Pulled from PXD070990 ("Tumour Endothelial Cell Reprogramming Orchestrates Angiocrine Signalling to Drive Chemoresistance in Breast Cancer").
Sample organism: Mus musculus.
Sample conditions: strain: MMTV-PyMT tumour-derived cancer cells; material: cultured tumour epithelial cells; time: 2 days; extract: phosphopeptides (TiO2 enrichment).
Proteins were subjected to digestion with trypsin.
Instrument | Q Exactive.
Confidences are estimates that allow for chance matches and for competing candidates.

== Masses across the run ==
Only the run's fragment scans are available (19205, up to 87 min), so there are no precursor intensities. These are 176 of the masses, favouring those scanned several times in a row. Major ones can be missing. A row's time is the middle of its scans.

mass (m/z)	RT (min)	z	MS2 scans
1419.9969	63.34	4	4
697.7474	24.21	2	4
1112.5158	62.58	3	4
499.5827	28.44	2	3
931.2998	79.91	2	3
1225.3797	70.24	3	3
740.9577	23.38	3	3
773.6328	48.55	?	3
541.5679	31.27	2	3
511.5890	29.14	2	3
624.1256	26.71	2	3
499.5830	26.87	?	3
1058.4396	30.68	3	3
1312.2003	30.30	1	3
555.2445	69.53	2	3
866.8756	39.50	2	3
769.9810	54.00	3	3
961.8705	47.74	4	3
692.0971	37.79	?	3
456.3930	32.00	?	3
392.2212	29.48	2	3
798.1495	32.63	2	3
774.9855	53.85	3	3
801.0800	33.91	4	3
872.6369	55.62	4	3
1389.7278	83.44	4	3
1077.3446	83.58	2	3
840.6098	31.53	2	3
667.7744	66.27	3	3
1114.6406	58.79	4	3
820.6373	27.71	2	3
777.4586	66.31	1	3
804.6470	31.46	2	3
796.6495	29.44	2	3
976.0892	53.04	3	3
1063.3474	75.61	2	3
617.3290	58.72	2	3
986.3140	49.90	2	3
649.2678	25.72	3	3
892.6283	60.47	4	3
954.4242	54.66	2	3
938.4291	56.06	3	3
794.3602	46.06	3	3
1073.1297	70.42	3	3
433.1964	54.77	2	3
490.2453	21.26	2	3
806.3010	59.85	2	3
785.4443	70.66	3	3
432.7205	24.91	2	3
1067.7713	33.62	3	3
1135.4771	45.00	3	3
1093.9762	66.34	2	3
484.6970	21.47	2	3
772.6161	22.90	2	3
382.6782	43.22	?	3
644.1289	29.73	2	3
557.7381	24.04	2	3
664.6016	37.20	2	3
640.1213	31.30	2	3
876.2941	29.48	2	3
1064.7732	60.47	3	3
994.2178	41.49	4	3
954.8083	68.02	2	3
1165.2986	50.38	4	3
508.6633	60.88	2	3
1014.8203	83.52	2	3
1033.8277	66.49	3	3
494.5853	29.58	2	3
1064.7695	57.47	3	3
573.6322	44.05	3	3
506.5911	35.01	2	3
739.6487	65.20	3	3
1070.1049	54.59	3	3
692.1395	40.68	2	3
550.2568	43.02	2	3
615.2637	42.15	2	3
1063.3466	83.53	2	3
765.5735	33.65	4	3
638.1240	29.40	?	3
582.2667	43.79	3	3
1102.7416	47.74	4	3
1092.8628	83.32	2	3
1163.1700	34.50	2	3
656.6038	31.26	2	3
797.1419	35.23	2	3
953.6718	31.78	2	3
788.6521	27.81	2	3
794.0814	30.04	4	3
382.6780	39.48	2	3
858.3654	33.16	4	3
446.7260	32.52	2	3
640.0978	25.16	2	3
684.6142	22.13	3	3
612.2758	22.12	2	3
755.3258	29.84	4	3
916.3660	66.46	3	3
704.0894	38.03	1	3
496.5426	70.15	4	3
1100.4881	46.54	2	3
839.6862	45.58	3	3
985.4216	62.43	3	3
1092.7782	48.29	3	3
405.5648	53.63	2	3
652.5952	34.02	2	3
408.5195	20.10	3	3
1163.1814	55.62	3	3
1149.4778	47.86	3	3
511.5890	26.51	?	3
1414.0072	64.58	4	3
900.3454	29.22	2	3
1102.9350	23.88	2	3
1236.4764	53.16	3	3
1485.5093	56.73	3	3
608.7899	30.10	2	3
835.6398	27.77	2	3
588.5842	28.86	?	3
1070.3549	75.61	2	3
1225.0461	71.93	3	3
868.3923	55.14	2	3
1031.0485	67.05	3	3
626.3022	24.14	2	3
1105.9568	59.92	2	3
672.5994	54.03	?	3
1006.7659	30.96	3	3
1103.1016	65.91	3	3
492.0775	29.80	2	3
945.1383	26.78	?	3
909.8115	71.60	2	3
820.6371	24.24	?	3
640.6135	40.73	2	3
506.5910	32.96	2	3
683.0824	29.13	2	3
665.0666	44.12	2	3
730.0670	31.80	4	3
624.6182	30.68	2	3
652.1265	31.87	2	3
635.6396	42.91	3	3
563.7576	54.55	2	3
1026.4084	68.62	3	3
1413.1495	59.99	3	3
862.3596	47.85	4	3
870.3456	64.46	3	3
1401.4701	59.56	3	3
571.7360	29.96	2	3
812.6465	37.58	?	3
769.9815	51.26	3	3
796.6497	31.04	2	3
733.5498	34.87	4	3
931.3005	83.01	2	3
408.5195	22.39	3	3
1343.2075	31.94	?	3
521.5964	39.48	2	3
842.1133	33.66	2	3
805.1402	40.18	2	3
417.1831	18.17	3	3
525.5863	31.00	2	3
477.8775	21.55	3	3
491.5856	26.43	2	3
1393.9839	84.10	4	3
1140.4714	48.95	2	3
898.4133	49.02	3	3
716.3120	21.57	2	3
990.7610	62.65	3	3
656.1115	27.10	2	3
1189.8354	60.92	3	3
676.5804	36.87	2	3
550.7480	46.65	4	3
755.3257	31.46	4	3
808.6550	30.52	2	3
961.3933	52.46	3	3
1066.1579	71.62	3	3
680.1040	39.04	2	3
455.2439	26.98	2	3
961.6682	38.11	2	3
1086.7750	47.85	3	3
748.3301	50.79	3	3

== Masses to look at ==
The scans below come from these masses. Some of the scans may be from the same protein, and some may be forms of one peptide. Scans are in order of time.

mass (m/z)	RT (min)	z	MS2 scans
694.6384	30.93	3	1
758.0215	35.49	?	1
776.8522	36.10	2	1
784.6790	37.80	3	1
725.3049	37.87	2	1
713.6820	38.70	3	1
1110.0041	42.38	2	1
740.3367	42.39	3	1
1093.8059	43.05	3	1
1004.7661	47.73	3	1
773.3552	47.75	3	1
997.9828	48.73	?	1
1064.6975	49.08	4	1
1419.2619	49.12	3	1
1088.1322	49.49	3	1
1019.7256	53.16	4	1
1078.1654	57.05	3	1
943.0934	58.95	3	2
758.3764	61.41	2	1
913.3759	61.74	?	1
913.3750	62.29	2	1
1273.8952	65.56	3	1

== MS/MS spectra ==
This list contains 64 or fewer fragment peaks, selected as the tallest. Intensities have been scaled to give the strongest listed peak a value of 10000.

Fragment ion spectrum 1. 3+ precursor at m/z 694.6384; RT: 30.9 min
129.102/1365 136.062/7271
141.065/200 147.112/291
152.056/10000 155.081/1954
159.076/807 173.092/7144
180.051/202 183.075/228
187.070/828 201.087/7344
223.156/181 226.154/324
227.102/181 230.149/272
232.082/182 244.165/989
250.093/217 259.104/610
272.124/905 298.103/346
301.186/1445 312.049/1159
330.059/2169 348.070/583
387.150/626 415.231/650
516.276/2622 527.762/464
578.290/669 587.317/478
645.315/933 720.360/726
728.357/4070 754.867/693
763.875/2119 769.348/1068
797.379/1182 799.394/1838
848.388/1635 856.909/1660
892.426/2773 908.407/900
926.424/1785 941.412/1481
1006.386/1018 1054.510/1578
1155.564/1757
What each peak is: {"b2": 201.087, "a2": 173.092, "y7": 728.357, "y18-H3PO4^2": 892.426, "y5": 516.276, "y15-H3PO4^2": 763.875, "GP internal": 155.081, "y16-H3PO4^2": 799.394, "y9-H3PO4": 926.424, "y11-H3PO4": 1155.564, "y17-H3PO4^2": 856.909, "y16^2": 848.388, "y10-H3PO4": 1054.510, "y18^2": 941.412, "y3": 301.186, "y1-H2O": 129.102, "y8-H3PO4": 797.379, "y14^2": 769.348, "y9-H2O": 1006.386, "y2": 244.165, "b3": 272.124, "AD internal": 187.070, "AS internal": 159.076, "y14-H3PO4^2": 720.360, "y11-H3PO4^2": 578.290, "y4": 415.231, "b4": 387.150, "SGN internal": 259.104, "y10-H3PO4^2": 527.762, "y2-H2O": 226.154, "y1": 147.112, "TK internal": 230.149, "b2-H2O": 183.075, "AS-H2O internal": 141.065}
Top candidate: AEADASGNLTKES(ph)PDTNGPK
How sure: 99%

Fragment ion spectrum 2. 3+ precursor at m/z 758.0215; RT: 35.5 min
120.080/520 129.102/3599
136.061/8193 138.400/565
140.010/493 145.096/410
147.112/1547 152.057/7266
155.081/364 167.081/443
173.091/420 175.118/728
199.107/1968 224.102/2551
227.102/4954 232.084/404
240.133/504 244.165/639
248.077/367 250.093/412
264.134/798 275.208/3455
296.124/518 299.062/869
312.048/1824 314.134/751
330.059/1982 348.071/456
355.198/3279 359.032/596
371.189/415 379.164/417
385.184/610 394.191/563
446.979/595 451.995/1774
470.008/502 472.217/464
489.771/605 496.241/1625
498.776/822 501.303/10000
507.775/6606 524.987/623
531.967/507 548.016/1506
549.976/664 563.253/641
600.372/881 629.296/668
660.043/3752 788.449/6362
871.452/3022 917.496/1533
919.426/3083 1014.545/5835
What each peak is: {"y4": 501.303, "y9^2": 507.775, "y7": 788.449, "y9": 1014.545, "y1-H2O": 129.102, "y2": 275.208, "PEK internal": 355.198, "y1": 147.112, "y8": 917.496, "y5": 600.372, "y9-H2O^2": 498.776, "PES internal": 314.134, "b13-H3PO4^2": 629.296, "PES-H2O internal": 296.124, "b2": 173.091, "a2": 145.096, "b2-H2O": 155.081}
Top candidate: ATS(ph)PPHLDGTSNPESTVPEKK
How sure: 70%
Runners-up: ATSPPHLDGTS(ph)NPESTVPEKK - 10%; none of these - 20%

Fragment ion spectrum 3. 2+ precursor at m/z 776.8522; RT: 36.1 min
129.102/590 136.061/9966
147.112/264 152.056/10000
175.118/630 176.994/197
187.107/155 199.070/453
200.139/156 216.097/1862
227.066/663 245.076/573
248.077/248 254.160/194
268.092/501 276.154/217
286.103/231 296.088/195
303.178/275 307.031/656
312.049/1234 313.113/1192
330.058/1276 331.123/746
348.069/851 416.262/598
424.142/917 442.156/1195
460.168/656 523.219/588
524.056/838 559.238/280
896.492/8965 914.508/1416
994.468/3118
What each peak is: {"y8-H3PO4": 896.492, "y8": 994.468, "b4-H2O": 442.156, "DSQ-H2O internal": 313.113, "DSQ internal": 331.123, "b2-H2O": 227.066, "b4": 460.168, "y1": 175.118, "y3": 416.262, "b2": 245.076, "b5": 559.238, "y2": 303.178}
Top candidate: EDSQVPAT(ph)QTLQR
How sure: 50%
Runners-up: EDSQVPATQT(ph)LQR - 45%

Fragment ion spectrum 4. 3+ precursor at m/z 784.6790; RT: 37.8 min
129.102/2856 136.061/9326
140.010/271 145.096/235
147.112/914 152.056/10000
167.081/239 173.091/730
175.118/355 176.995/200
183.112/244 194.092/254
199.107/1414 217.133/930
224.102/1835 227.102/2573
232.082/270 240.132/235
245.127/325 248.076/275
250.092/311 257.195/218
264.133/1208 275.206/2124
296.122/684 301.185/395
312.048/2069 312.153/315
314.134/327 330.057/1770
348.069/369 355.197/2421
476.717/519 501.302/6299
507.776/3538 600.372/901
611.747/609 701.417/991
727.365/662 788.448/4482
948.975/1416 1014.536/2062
What each peak is: {"y4": 501.302, "y7": 788.448, "y9^2": 507.776, "y1-H2O": 129.102, "PEK internal": 355.197, "y2": 275.206, "y9": 1014.536, "y6": 701.417, "y1": 147.112, "y5": 600.372, "b2": 173.091, "PES-H2O internal": 296.122, "PES internal": 314.134, "a2": 145.096, "y2-H2O": 257.195}
Top candidate: ATS(ph)PPHLDGTS(ph)NPESTVPEKK
How sure: 60%
Runners-up: ATS(ph)PPHLDGT(ph)SNPESTVPEKK - 25%; none of these - 15%

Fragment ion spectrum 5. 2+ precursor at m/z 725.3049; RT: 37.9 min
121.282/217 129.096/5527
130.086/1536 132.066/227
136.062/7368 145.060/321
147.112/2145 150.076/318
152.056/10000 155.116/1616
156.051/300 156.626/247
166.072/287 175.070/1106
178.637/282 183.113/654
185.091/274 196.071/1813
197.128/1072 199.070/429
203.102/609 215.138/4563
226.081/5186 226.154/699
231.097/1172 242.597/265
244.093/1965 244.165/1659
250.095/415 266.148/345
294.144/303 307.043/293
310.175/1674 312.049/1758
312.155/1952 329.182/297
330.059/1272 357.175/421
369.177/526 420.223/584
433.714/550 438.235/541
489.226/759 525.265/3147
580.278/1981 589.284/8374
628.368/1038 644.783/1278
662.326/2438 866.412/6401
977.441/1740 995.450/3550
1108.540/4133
What each peak is: {"y10-H3PO4^2": 589.284, "y7": 866.412, "y9": 1108.540, "y8": 995.450, "y4": 525.265, "y5": 662.326, "y1": 147.112, "b3-H3PO4": 244.093, "y8-H2O": 977.441, "y2": 310.175, "y1-NH3": 130.086, "b2": 175.070, "y8-H2O^2": 489.226, "y3-H2O": 420.223, "y7^2": 433.714, "y3": 438.235, "b4-H3PO4": 357.175}
Top candidate: SSS(ph)LEGFHSQYK
How sure: 98%

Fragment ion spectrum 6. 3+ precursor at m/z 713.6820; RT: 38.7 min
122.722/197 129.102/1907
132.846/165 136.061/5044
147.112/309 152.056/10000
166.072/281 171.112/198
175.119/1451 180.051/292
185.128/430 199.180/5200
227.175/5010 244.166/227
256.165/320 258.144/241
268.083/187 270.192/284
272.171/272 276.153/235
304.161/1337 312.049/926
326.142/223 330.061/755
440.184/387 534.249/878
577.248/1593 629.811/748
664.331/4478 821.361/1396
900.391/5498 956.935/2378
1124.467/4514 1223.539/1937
What each peak is: {"y16^2": 900.391, "a2": 199.180, "b2": 227.175, "y10": 1124.467, "y17^2": 956.935, "y11": 1223.539, "PNNNH internal": 577.248, "y1": 175.119, "y7": 821.361, "y2": 304.161, "y4": 534.249}
Top candidate: ILLPNNNHVTSDTGETEER
How sure: 90%

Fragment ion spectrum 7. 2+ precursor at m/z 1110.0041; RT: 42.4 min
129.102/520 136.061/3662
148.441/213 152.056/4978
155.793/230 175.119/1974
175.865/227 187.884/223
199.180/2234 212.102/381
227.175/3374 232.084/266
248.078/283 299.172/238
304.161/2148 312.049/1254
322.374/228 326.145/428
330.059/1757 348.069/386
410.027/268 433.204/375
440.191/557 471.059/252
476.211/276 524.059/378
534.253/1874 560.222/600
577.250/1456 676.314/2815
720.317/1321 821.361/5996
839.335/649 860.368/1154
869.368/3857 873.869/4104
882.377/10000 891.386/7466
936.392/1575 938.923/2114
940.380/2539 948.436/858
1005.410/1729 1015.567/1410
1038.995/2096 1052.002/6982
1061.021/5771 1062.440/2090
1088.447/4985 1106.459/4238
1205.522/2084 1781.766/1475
Against scan 6, this peptide measures about 79.97 Da heavier. Recurring here: that scan's b2, y1, y2, y4 and y7. Shifted by that mass, divided by the ion's charge: that scan's y16^2 to 940.380.
What each peak is: {"y16-H3PO4^2": 891.386, "y7": 821.361, "precursor-H3PO4^2": 1061.021, "y10-H3PO4": 1106.459, "b2": 227.175, "PNNNHV internal": 676.314, "y16^2": 940.380, "a2": 199.180, "y2": 304.161, "y11-H3PO4": 1205.522, "y1": 175.119, "y4": 534.253, "y9-H3PO4": 1005.410, "y8": 936.392, "y16-H3PO4": 1781.766, "PNNNH internal": 577.250, "b9": 1015.567, "y6": 720.317, "PNNN internal": 440.191, "PNN internal": 326.145, "PN internal": 212.102, "y3": 433.204}
Top candidate: ILLPNNNHVTS(ph)DTGETEER
How sure: 95%

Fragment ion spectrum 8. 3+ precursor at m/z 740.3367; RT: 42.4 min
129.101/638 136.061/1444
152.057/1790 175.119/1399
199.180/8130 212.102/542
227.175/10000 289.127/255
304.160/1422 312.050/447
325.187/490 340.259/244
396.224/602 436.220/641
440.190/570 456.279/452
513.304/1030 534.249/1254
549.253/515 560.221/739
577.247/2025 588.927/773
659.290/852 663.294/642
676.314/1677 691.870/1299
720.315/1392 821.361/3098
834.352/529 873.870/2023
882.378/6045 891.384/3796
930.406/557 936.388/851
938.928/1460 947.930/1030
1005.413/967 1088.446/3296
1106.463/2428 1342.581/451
Same neutral mass as scan 7, in a different charge state and at about the same time. Shared peaks include that scan's b2, y1, y2, y4, y6, y7 and y8.
What each peak is: {"b2": 227.175, "a2": 199.180, "y16-H3PO4^2": 891.384, "y7": 821.361, "y10-H3PO4": 1106.463, "PNNNH internal": 577.247, "PNNNHV internal": 676.314, "y2": 304.160, "y1": 175.119, "y6": 720.315, "y4": 534.249, "y17-H3PO4^2": 947.930, "y9-H3PO4": 1005.413, "y8": 936.388, "y5": 663.294, "PNNN internal": 440.190, "PN internal": 212.102, "LPN internal": 325.187, "y12-H3PO4": 1342.581, "b3": 340.259}
Top candidate: ILLPNNNHVTS(ph)DTGETEER
How sure: 90%
Runners-up: ILLPNNNHVT(ph)SDTGETEER - 10%

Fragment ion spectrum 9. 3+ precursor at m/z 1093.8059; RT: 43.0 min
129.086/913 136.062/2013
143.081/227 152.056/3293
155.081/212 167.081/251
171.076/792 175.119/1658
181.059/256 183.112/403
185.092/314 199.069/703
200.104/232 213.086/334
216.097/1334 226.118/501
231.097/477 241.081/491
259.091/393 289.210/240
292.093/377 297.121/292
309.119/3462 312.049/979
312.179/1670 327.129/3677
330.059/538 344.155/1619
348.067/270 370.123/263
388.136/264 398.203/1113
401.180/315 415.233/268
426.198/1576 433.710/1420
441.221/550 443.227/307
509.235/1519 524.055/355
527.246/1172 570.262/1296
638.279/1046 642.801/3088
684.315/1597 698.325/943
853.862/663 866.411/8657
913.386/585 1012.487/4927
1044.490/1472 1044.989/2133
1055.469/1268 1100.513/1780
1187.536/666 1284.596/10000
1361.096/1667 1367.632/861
What each peak is: {"y11": 1284.596, "y7": 866.411, "b3-NH3": 327.129, "y11^2": 642.801, "y9": 1100.513, "y2": 312.179, "y1": 175.119, "b3": 344.155, "y12-H3PO4^2": 684.315, "b4-NH3": 426.198, "y7^2": 433.710, "b2": 216.097, "y4": 570.262, "b10-H2O": 1055.469, "b5-NH3": 527.246, "y5": 698.325, "y12-H3PO4": 1367.632, "b2-NH3": 199.069, "y10": 1187.536, "y15^2": 853.862, "b8-H2O": 913.386, "y3": 441.221, "EE-H2O internal": 241.081, "TE internal": 231.097, "EE internal": 259.091, "TE-H2O internal": 213.086, "PS internal": 185.092, "b4": 443.227, "a4": 415.233, "EEE internal": 388.136, "EEE-H2O internal": 370.123, "PS-H2O internal": 167.081, "AQ internal": 200.104, "AA internal": 143.081, "GP internal": 155.081}
Top candidate: QSQVTEEEAAAAQTEGPST(ph)PSSFPAQEEHR
How sure: 85%
Runners-up: none of these - 15%

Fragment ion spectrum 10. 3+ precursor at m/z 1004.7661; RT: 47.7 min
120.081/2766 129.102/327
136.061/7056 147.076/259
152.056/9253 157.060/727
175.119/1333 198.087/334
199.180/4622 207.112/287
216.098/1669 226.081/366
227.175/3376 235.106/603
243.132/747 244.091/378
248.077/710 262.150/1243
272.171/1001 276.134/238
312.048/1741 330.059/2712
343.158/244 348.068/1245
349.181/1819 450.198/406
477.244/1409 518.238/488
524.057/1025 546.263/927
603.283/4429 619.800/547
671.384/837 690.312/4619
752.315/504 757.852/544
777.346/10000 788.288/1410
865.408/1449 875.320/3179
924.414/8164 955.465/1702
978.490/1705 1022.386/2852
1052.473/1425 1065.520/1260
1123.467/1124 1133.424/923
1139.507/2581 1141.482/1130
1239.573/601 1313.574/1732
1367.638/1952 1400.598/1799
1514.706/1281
What each peak is: {"y8-H3PO4": 777.346, "y9-H3PO4": 924.414, "a2": 199.180, "y7-H3PO4": 690.312, "y6-H3PO4": 603.283, "b2": 227.175, "y8": 875.320, "y9": 1022.386, "immonium F": 120.081, "y11-H3PO4": 1139.507, "b13": 1367.638, "y3": 349.181, "y14-H3PO4": 1400.598, "y13-H3PO4": 1313.574, "b9": 978.490, "SQ internal": 216.098, "b8": 865.408, "y10-H3PO4": 1052.473, "y7": 788.288, "y4": 477.244, "y1": 175.119, "b14": 1514.706, "b10": 1065.520, "y2": 262.150, "y5-H3PO4": 546.263, "y10-NH3": 1133.424, "LE internal": 243.132, "FS internal": 235.106, "b12": 1239.573, "b14^2": 757.852, "SSQF internal": 450.198, "SQ-H2O internal": 198.087, "FS-CO internal": 207.112, "QF internal": 276.134}
Top candidate: LLEGEDAHLSSSQFSSSSQFSSGS(ph)QSSR
How sure: 98%

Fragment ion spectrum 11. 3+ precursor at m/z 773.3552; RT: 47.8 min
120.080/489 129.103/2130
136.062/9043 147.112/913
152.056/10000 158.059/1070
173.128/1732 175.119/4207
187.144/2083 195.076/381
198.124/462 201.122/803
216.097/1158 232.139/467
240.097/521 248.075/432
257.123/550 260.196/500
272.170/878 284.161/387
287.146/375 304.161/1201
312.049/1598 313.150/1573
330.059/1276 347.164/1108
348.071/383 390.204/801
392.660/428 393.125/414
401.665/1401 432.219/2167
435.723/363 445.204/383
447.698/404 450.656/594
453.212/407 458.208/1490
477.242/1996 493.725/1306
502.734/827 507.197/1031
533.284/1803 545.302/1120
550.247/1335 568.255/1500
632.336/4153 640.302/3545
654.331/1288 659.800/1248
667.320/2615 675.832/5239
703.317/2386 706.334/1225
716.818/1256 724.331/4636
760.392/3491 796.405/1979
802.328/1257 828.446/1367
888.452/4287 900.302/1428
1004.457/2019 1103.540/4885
What each peak is: {"y9": 1103.540, "y7": 888.452, "y1": 175.119, "y5": 632.336, "y6": 760.392, "y3": 432.219, "b10-H3PO4": 1004.457, "b8-H2O": 900.302, "y2": 304.161, "y4": 545.302, "b9-H2O^2": 507.197, "b10-H3PO4^2": 502.734, "b8-H2O^2": 450.656, "b3-H3PO4": 393.125, "y7-H2O^2": 435.723}
Top candidate: S(ph)RS(ph)PGTATLALSQQQSLQER
How sure: 90%

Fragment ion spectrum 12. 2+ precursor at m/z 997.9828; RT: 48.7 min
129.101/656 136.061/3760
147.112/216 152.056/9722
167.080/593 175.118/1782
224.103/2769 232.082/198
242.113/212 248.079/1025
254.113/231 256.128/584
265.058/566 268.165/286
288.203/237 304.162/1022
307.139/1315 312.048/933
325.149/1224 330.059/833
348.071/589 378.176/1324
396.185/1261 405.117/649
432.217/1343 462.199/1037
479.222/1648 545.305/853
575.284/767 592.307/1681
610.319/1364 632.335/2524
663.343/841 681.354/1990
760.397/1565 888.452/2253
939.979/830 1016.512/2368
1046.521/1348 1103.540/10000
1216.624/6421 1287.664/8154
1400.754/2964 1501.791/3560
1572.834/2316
Relative to scan 11, the neutral mass is about 323.09 Da lighter. Recurring here: scan 11's y1, y2, y3, y4, y5, y6, y7 and y9.
What each peak is: {"y9": 1103.540, "y11": 1287.664, "y10": 1216.624, "y13": 1501.791, "y12": 1400.754, "b3-H3PO4": 224.103, "y5": 632.335, "y8": 1016.512, "y14": 1572.834, "y7": 888.452, "b8-H3PO4": 681.354, "y1": 175.118, "y6": 760.397, "b7-H3PO4": 610.319, "y3": 432.217, "b5-H3PO4": 396.185, "b4-H3PO4": 325.149, "y2": 304.162, "y4": 545.305, "b4-H2O": 405.117, "b2-H3PO4": 167.080, "PGT internal": 256.128, "b2": 265.058}
Top candidate: S(ph)PGTATLALSQQQSLQER
How sure: 99%

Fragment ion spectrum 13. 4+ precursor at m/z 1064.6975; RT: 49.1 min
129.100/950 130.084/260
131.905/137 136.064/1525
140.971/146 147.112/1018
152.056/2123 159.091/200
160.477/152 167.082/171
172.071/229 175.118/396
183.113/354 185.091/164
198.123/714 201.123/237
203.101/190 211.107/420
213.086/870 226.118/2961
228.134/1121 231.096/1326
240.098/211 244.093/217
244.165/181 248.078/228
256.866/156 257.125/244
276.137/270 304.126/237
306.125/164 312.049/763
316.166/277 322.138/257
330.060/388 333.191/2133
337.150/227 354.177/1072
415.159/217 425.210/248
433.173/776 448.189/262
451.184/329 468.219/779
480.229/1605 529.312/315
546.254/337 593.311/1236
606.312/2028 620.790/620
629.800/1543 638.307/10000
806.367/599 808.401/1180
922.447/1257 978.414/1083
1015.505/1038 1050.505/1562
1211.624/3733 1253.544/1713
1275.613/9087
What each peak is: {"y10^2": 638.307, "y10": 1275.613, "QP internal": 226.118, "y2": 333.191, "y10-CH4SO^2": 606.312, "b11": 1253.544, "y3": 480.229, "y8": 1050.505, "y10-NH3^2": 629.800, "TE internal": 231.096, "y7": 922.447, "y4": 593.311, "y6": 808.401, "LN internal": 228.134, "b9": 978.414, "QPQ internal": 354.177, "y1": 147.112, "TE-H2O internal": 213.086, "PQQN internal": 468.219, "b4-H2O": 433.173, "QP-CO internal": 198.123, "b7": 806.367, "b5-H2O": 546.254, "b4": 451.184, "y4-CH4SO": 529.312, "y2-NH3": 316.166, "M(ox)K internal": 276.137, "y1-NH3": 130.084, "b3": 322.138, "QQ internal": 257.125, "b3-H2O": 304.126, "GN internal": 172.071, "NQGD internal": 415.159, "NE internal": 244.093, "immonium W": 159.091, "TE-CO internal": 203.101}
Top candidate: YGTELNQGDM(ox)KPPS(ph)YDSDEGNETEVQPQQNSQLM(ox)WK
How sure: 35%
Runners-up: YGTELNQGDM(ox)KPPSYDS(ph)DEGNETEVQPQQNSQLM(ox)WK - 35%; YGTELNQGDM(ox)KPPSYDSDEGNET(ph)EVQPQQNSQLM(ox)WK - 15%; none of these - 15%

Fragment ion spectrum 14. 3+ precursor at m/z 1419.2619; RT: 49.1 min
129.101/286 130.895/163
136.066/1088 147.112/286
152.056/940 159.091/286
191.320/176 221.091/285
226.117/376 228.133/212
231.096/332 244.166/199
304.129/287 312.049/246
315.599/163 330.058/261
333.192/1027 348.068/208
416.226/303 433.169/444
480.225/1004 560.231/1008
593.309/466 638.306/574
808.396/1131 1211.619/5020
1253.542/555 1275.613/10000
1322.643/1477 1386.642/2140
What each peak is: {"y10": 1275.613, "y11-NH3": 1386.642, "y6": 808.396, "y2": 333.192, "PPSYD internal": 560.231, "y3": 480.225, "y10^2": 638.306, "b11": 1253.542, "y4": 593.309, "b4-H2O": 433.169, "QP internal": 226.117, "TE internal": 231.096, "y3-CH4SO": 416.226, "b3-H2O": 304.129, "y1-H2O": 129.101, "y1": 147.112, "immonium W": 159.091, "b2": 221.091, "LN internal": 228.133}
Top candidate: YGTELNQGDM(ox)KPPSYDS(ph)DEGNETEVQPQQNSQLM(ox)WK
How sure: 20%
Runners-up: YGTELNQGDM(ox)KPPS(ph)YDSDEGNETEVQPQQNSQLM(ox)WK - 20%; YGTELNQGDM(ox)KPPSYDSDEGNET(ph)EVQPQQNSQLM(ox)WK - 10%; YGTELNQGDM(ox)KPPSY(ph)DSDEGNETEVQPQQNSQLM(ox)WK - 5%; none of these - 45%

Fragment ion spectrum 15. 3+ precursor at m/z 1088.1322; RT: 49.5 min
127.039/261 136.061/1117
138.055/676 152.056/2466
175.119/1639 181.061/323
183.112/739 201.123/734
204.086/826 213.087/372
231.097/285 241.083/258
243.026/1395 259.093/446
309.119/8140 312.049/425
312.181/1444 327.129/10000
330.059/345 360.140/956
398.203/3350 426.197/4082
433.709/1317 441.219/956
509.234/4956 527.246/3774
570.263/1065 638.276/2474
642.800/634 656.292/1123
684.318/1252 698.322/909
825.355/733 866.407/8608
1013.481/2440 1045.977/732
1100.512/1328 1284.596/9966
Relative to scan 9, the neutral mass is about 17.02 Da lighter. Shared peaks include that scan's y3, y4, y5, y7, y7^2, y9, y11 and y11^2. Moved by the same mass: that scan's b3 to 327.129, b4 to 426.197.
What each peak is: {"b3": 327.129, "y11": 1284.596, "y7": 866.407, "b3-H2O": 309.119, "b5-H2O": 509.234, "b4": 426.197, "b5": 527.246, "a4": 398.203, "b6-H2O": 638.276, "y8": 1013.481, "y1": 175.119, "y2": 312.181, "y9": 1100.512, "y7^2": 433.709, "y12-H3PO4^2": 684.318, "b6": 656.292, "y4": 570.263, "y3": 441.219, "TEE internal": 360.140, "y5": 698.322, "VT-H2O internal": 183.112, "VT internal": 201.123, "y14^2": 825.355, "y11^2": 642.800, "EE internal": 259.093, "TE-H2O internal": 213.087, "b2-H2O": 181.061, "TE internal": 231.097, "EE-H2O internal": 241.083}
Top candidate: (pyro)-QSQVTEEEAAAAQTEGPST(ph)PSSFPAQEEHR
How sure: 90%
Runners-up: (pyro)-QSQVTEEEAAAAQTEGPS(ph)TPSSFPAQEEHR - 5%

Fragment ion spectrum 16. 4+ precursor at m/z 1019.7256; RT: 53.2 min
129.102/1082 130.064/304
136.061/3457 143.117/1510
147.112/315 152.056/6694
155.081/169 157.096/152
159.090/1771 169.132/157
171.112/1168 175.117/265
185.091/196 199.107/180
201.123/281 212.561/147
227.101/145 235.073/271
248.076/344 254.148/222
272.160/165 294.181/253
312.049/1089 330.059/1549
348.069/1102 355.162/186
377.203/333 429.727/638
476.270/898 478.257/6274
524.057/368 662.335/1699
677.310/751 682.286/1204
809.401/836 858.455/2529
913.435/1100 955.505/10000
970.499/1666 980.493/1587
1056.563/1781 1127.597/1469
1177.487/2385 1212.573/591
What each peak is: {"y9": 955.505, "y9^2": 478.257, "y8": 858.455, "b11-H2O": 1177.487, "y10": 1056.563, "immonium W": 159.090, "y6": 662.335, "y19^2": 980.493, "a2": 143.117, "y11": 1127.597, "b12-H2O^2": 682.286, "b2": 171.112, "b9-H3PO4": 913.435, "y1-H2O": 129.102, "y4": 476.270, "y8^2": 429.727, "y23^2": 1212.573, "y3": 377.203, "y1": 147.112, "VT internal": 201.123, "SM(ox) internal": 235.073, "PPV internal": 294.181, "b3-H2O": 254.148, "PS internal": 185.091, "TP internal": 199.107, "b3": 272.160, "GV internal": 157.096, "EP internal": 227.101}
Top candidate: AVTSAEERS(ph)PSWISASM(ox)TEPLEHAEGVATPPVGEVTEK
How sure: 65%
Runners-up: AVTS(ph)AEERSPSWISASM(ox)TEPLEHAEGVATPPVGEVTEK - 15%; none of these - 20%

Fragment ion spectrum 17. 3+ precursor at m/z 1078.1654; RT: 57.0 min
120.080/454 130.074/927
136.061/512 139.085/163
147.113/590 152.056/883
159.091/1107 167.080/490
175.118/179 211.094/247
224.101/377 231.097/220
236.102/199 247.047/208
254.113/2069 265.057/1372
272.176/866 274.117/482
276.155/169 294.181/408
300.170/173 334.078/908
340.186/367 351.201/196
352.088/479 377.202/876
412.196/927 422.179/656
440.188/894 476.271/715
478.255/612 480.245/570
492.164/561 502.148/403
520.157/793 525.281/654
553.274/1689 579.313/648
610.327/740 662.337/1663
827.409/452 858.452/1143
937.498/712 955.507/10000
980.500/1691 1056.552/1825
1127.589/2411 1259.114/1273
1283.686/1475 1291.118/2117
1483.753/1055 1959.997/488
What each peak is: {"y9": 955.507, "y11": 1127.589, "b3-H3PO4": 254.113, "y10": 1056.552, "y19^2": 980.500, "b5-H3PO4": 553.274, "y6": 662.337, "y13": 1283.686, "b2": 265.057, "y8": 858.452, "immonium W": 159.091, "y15": 1483.753, "b3-H2O": 334.078, "b4-H3PO4": 440.188, "y3": 377.202, "WI-CO internal": 272.176, "b4-H2O": 520.157, "y4": 476.271, "y9-H2O": 937.498, "PPVGEV internal": 579.313, "y9^2": 478.255, "y1": 147.113, "PPVGE internal": 480.245, "b2-H3PO4": 167.080, "y19": 1959.997, "SW internal": 274.117, "b3": 352.088, "PPV internal": 294.181, "EPL internal": 340.186, "TE internal": 231.097, "b2-H2O": 247.047, "PPVG internal": 351.201, "WI internal": 300.170, "y2": 276.155}
Top candidate: S(ph)PSWISASM(ox)TEPLEHAEGVATPPVGEVTEK
How sure: 98%

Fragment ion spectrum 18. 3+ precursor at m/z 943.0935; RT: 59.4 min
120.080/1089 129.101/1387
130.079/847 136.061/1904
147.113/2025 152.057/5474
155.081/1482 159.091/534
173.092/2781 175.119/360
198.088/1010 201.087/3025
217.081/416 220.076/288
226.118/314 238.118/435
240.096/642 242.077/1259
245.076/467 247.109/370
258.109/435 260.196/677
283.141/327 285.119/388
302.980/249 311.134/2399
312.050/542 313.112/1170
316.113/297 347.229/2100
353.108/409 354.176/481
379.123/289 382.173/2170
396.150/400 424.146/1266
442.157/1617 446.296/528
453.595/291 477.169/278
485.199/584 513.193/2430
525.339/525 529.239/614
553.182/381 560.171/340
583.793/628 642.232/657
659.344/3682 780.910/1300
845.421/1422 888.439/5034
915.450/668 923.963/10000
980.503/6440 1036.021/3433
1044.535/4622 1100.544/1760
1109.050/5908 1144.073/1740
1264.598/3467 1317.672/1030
What each peak is: {"y16^2": 923.963, "y17^2": 980.503, "y19^2": 1109.050, "y15^2": 888.439, "y18^2": 1044.535, "y11^2": 659.344, "y18-NH3^2": 1036.021, "b2": 201.087, "a2": 173.092, "b6-H3PO4": 513.193, "y3": 347.229, "y1": 147.113, "y19-NH3^2": 1100.544, "b5-H3PO4": 442.157, "y1-H2O": 129.101, "y11": 1317.672, "y2": 260.196, "y16-NH3^2": 915.450, "b7-H3PO4": 642.232, "EQ-H2O internal": 240.096, "immonium W": 159.091, "y4": 446.296, "ED internal": 245.076, "EQ internal": 258.109, "SE internal": 217.081, "b3": 316.113}
Top candidate: AEDS(ph)GAEQLASEIEPSREESWVSIK
How sure: 99%

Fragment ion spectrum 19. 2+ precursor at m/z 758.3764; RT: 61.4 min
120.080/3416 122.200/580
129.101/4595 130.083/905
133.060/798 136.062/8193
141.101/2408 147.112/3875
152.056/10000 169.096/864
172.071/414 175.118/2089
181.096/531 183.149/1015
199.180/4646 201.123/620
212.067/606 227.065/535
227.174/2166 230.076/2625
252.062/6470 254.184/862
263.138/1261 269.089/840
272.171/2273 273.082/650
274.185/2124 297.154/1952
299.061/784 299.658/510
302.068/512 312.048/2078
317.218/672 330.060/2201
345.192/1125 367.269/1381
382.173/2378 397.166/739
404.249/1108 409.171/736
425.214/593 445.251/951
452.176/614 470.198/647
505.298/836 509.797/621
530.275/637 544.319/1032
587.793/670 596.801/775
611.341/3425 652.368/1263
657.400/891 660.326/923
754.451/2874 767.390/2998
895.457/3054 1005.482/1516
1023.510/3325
What each peak is: {"a2": 199.180, "y1-H2O": 129.101, "y1": 147.112, "immonium F": 120.080, "y9": 1023.510, "y8": 895.457, "y7": 767.390, "b2": 227.174, "y9-H2O": 1005.482, "y6": 652.368, "y4": 404.249, "y5": 505.298, "y3": 317.218}
Top candidate: LLS(ph)VQQDFTSGLK
How sure: 99%

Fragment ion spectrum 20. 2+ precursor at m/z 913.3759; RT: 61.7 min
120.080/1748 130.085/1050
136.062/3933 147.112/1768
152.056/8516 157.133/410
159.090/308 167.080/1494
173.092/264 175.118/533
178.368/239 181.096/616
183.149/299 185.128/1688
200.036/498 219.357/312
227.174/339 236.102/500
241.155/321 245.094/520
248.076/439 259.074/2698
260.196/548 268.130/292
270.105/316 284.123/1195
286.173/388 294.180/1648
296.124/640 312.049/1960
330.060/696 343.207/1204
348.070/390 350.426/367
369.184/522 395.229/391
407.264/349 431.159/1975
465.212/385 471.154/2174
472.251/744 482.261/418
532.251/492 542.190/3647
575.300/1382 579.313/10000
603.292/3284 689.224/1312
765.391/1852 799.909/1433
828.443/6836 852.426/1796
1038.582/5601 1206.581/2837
What each peak is: {"y5": 579.313, "y10": 1206.581, "y6": 765.391, "y7": 852.426, "y1": 147.112, "immonium F": 120.080, "b2": 185.128, "y2": 294.180, "y1-NH3": 130.085, "y4": 482.261, "a2": 157.133, "y3": 395.229, "b3": 286.173, "immonium W": 159.090}
Top candidate: LATS(ph)S(ph)PEQSWPSTFK
How sure: 90%
Runners-up: LAT(ph)SS(ph)PEQSWPSTFK - 10%

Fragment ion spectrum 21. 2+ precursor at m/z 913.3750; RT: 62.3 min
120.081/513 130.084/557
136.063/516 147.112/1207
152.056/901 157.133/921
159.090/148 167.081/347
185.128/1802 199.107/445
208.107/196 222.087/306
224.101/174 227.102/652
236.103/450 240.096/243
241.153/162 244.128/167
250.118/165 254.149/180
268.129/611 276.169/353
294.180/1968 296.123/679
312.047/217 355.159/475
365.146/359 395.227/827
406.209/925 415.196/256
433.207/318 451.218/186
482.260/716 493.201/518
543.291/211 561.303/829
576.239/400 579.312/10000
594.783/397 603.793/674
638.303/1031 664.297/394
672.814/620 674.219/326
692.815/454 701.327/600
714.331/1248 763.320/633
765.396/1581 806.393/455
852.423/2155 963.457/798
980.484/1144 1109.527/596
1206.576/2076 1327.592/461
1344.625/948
Same precursor as scan 20. Shared peaks include that scan's y1, y2, y3, y4, y5, y6, y7 and y10.
What each peak is: {"y5": 579.312, "y7": 852.423, "y10": 1206.576, "y2": 294.180, "b2": 185.128, "y6": 765.396, "y1": 147.112, "y8": 980.484, "y11-H3PO4^2": 638.303, "a2": 157.133, "y5-H2O": 561.303, "y3": 395.227, "y8-NH3": 963.457, "y4": 482.260, "y10^2": 603.793, "PE internal": 227.102, "y9": 1109.527, "y1-NH3": 130.084, "immonium F": 120.081, "PEQ internal": 355.159, "PE-CO internal": 199.107, "y10-H2O^2": 594.783, "y2-H2O": 276.169, "PSTF internal": 433.207, "immonium W": 159.090}
Top candidate: LATS(ph)S(ph)PEQSWPSTFK
How sure: 55%
Runners-up: LAT(ph)SS(ph)PEQSWPSTFK - 40%

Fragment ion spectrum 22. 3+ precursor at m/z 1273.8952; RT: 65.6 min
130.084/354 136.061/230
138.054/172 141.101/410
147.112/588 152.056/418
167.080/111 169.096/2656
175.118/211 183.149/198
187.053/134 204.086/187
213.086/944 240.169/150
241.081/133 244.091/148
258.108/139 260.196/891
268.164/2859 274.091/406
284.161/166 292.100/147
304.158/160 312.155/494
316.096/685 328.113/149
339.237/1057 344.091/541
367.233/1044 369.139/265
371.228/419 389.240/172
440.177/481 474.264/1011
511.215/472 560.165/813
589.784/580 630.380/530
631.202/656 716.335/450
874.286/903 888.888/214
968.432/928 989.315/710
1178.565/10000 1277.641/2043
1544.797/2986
What each peak is: {"y10": 1178.565, "y14": 1544.797, "VPA internal": 268.164, "PA internal": 169.096, "y11": 1277.641, "VPAV internal": 367.233, "y4": 474.264, "DP internal": 213.086, "y8": 968.432, "y10^2": 589.784, "PDV internal": 312.155, "b4-NH3": 440.177, "b5-NH3": 511.215, "PA-CO internal": 141.101, "b3-NH3": 369.139, "y1": 175.118, "y2": 304.158, "DDP internal": 328.113, "NE internal": 244.091, "b2": 258.108, "b2-NH3": 241.081}
Top candidate: QEQAAVEDS(ph)GPGEINEDDPDVPAVVPLSEYDAVER
How sure: 60%
Runners-up: none of these - 40%

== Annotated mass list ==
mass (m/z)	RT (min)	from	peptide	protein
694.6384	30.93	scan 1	AEADASGNLTKES(ph)PDTNGPK	Akap12
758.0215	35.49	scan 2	ATS(ph)PPHLDGTSNPESTVPEKK (uncertain)	Pml, if the peptide is right
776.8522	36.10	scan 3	EDSQVPAT(ph)QTLQR (site uncertain)	Akap12
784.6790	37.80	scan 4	ATS(ph)PPHLDGTS(ph)NPESTVPEKK (site uncertain)	Pml
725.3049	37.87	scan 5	SSS(ph)LEGFHSQYK	Gab1
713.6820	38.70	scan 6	ILLPNNNHVTSDTGETEER	Pml
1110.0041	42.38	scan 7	ILLPNNNHVTS(ph)DTGETEER	Pml
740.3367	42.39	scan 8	ILLPNNNHVTS(ph)DTGETEER (site uncertain)	Pml
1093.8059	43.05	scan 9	QSQVTEEEAAAAQTEGPST(ph)PSSFPAQEEHR	Akap12
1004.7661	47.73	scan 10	LLEGEDAHLSSSQFSSSSQFSSGS(ph)QSSR	Krt14 (or a close relative), a contaminant
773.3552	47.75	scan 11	S(ph)RS(ph)PGTATLALSQQQSLQER	Cactin
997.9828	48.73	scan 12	S(ph)PGTATLALSQQQSLQER	Cactin
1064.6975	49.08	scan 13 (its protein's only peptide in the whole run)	YGTELNQGDM(ox)KPPS(ph)YDSDEGNETEVQPQQNSQLM(ox)WK (site uncertain)	Strn (rests on one peptide)
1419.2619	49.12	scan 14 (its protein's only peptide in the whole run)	YGTELNQGDM(ox)KPPSYDS(ph)DEGNETEVQPQQNSQLM(ox)WK (only a guess)	Strn, if the peptide is right (rests on one peptide)
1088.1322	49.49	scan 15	(pyro)-QSQVTEEEAAAAQTEGPST(ph)PSSFPAQEEHR (site uncertain)	Akap12
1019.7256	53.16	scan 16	AVTSAEERS(ph)PSWISASM(ox)TEPLEHAEGVATPPVGEVTEK (uncertain)	Akap12, if the peptide is right
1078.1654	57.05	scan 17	S(ph)PSWISASM(ox)TEPLEHAEGVATPPVGEVTEK	Akap12
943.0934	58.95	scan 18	AEDS(ph)GAEQLASEIEPSREESWVSIK	Akap12
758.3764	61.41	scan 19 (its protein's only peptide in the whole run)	LLS(ph)VQQDFTSGLK	Dtnbp1 (rests on one peptide)
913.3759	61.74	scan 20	LATS(ph)S(ph)PEQSWPSTFK (site uncertain)	Pml
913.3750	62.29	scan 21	LATS(ph)S(ph)PEQSWPSTFK (site uncertain)	Pml
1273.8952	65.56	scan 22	QEQAAVEDS(ph)GPGEINEDDPDVPAVVPLSEYDAVER (uncertain)	Akap12, if the peptide is right

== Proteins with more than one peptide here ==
- Scans 1, 3, 9, 15, 17 and 18: 5 peptides of A-kinase anchor protein 12 (Akap12, Q9WTQ5). These scans cover residues 764-788, 890-919, 1031-1043, 1173-1202 and 1633-1652 of its 1684 residues. Scans 16 and 22 may belong here too.
- Scans 4, 6, 7, 8, 20 and 21: 3 peptides of Protein PML (Pml, Q60953). These scans cover residues 511-565 of its 885 residues. Scan 2 may belong here too.
- Scans 11 and 12: 2 peptides of Splicing factor Cactin (Cactin, Q9CS00). These scans cover residues 146-165 of its 772 residues.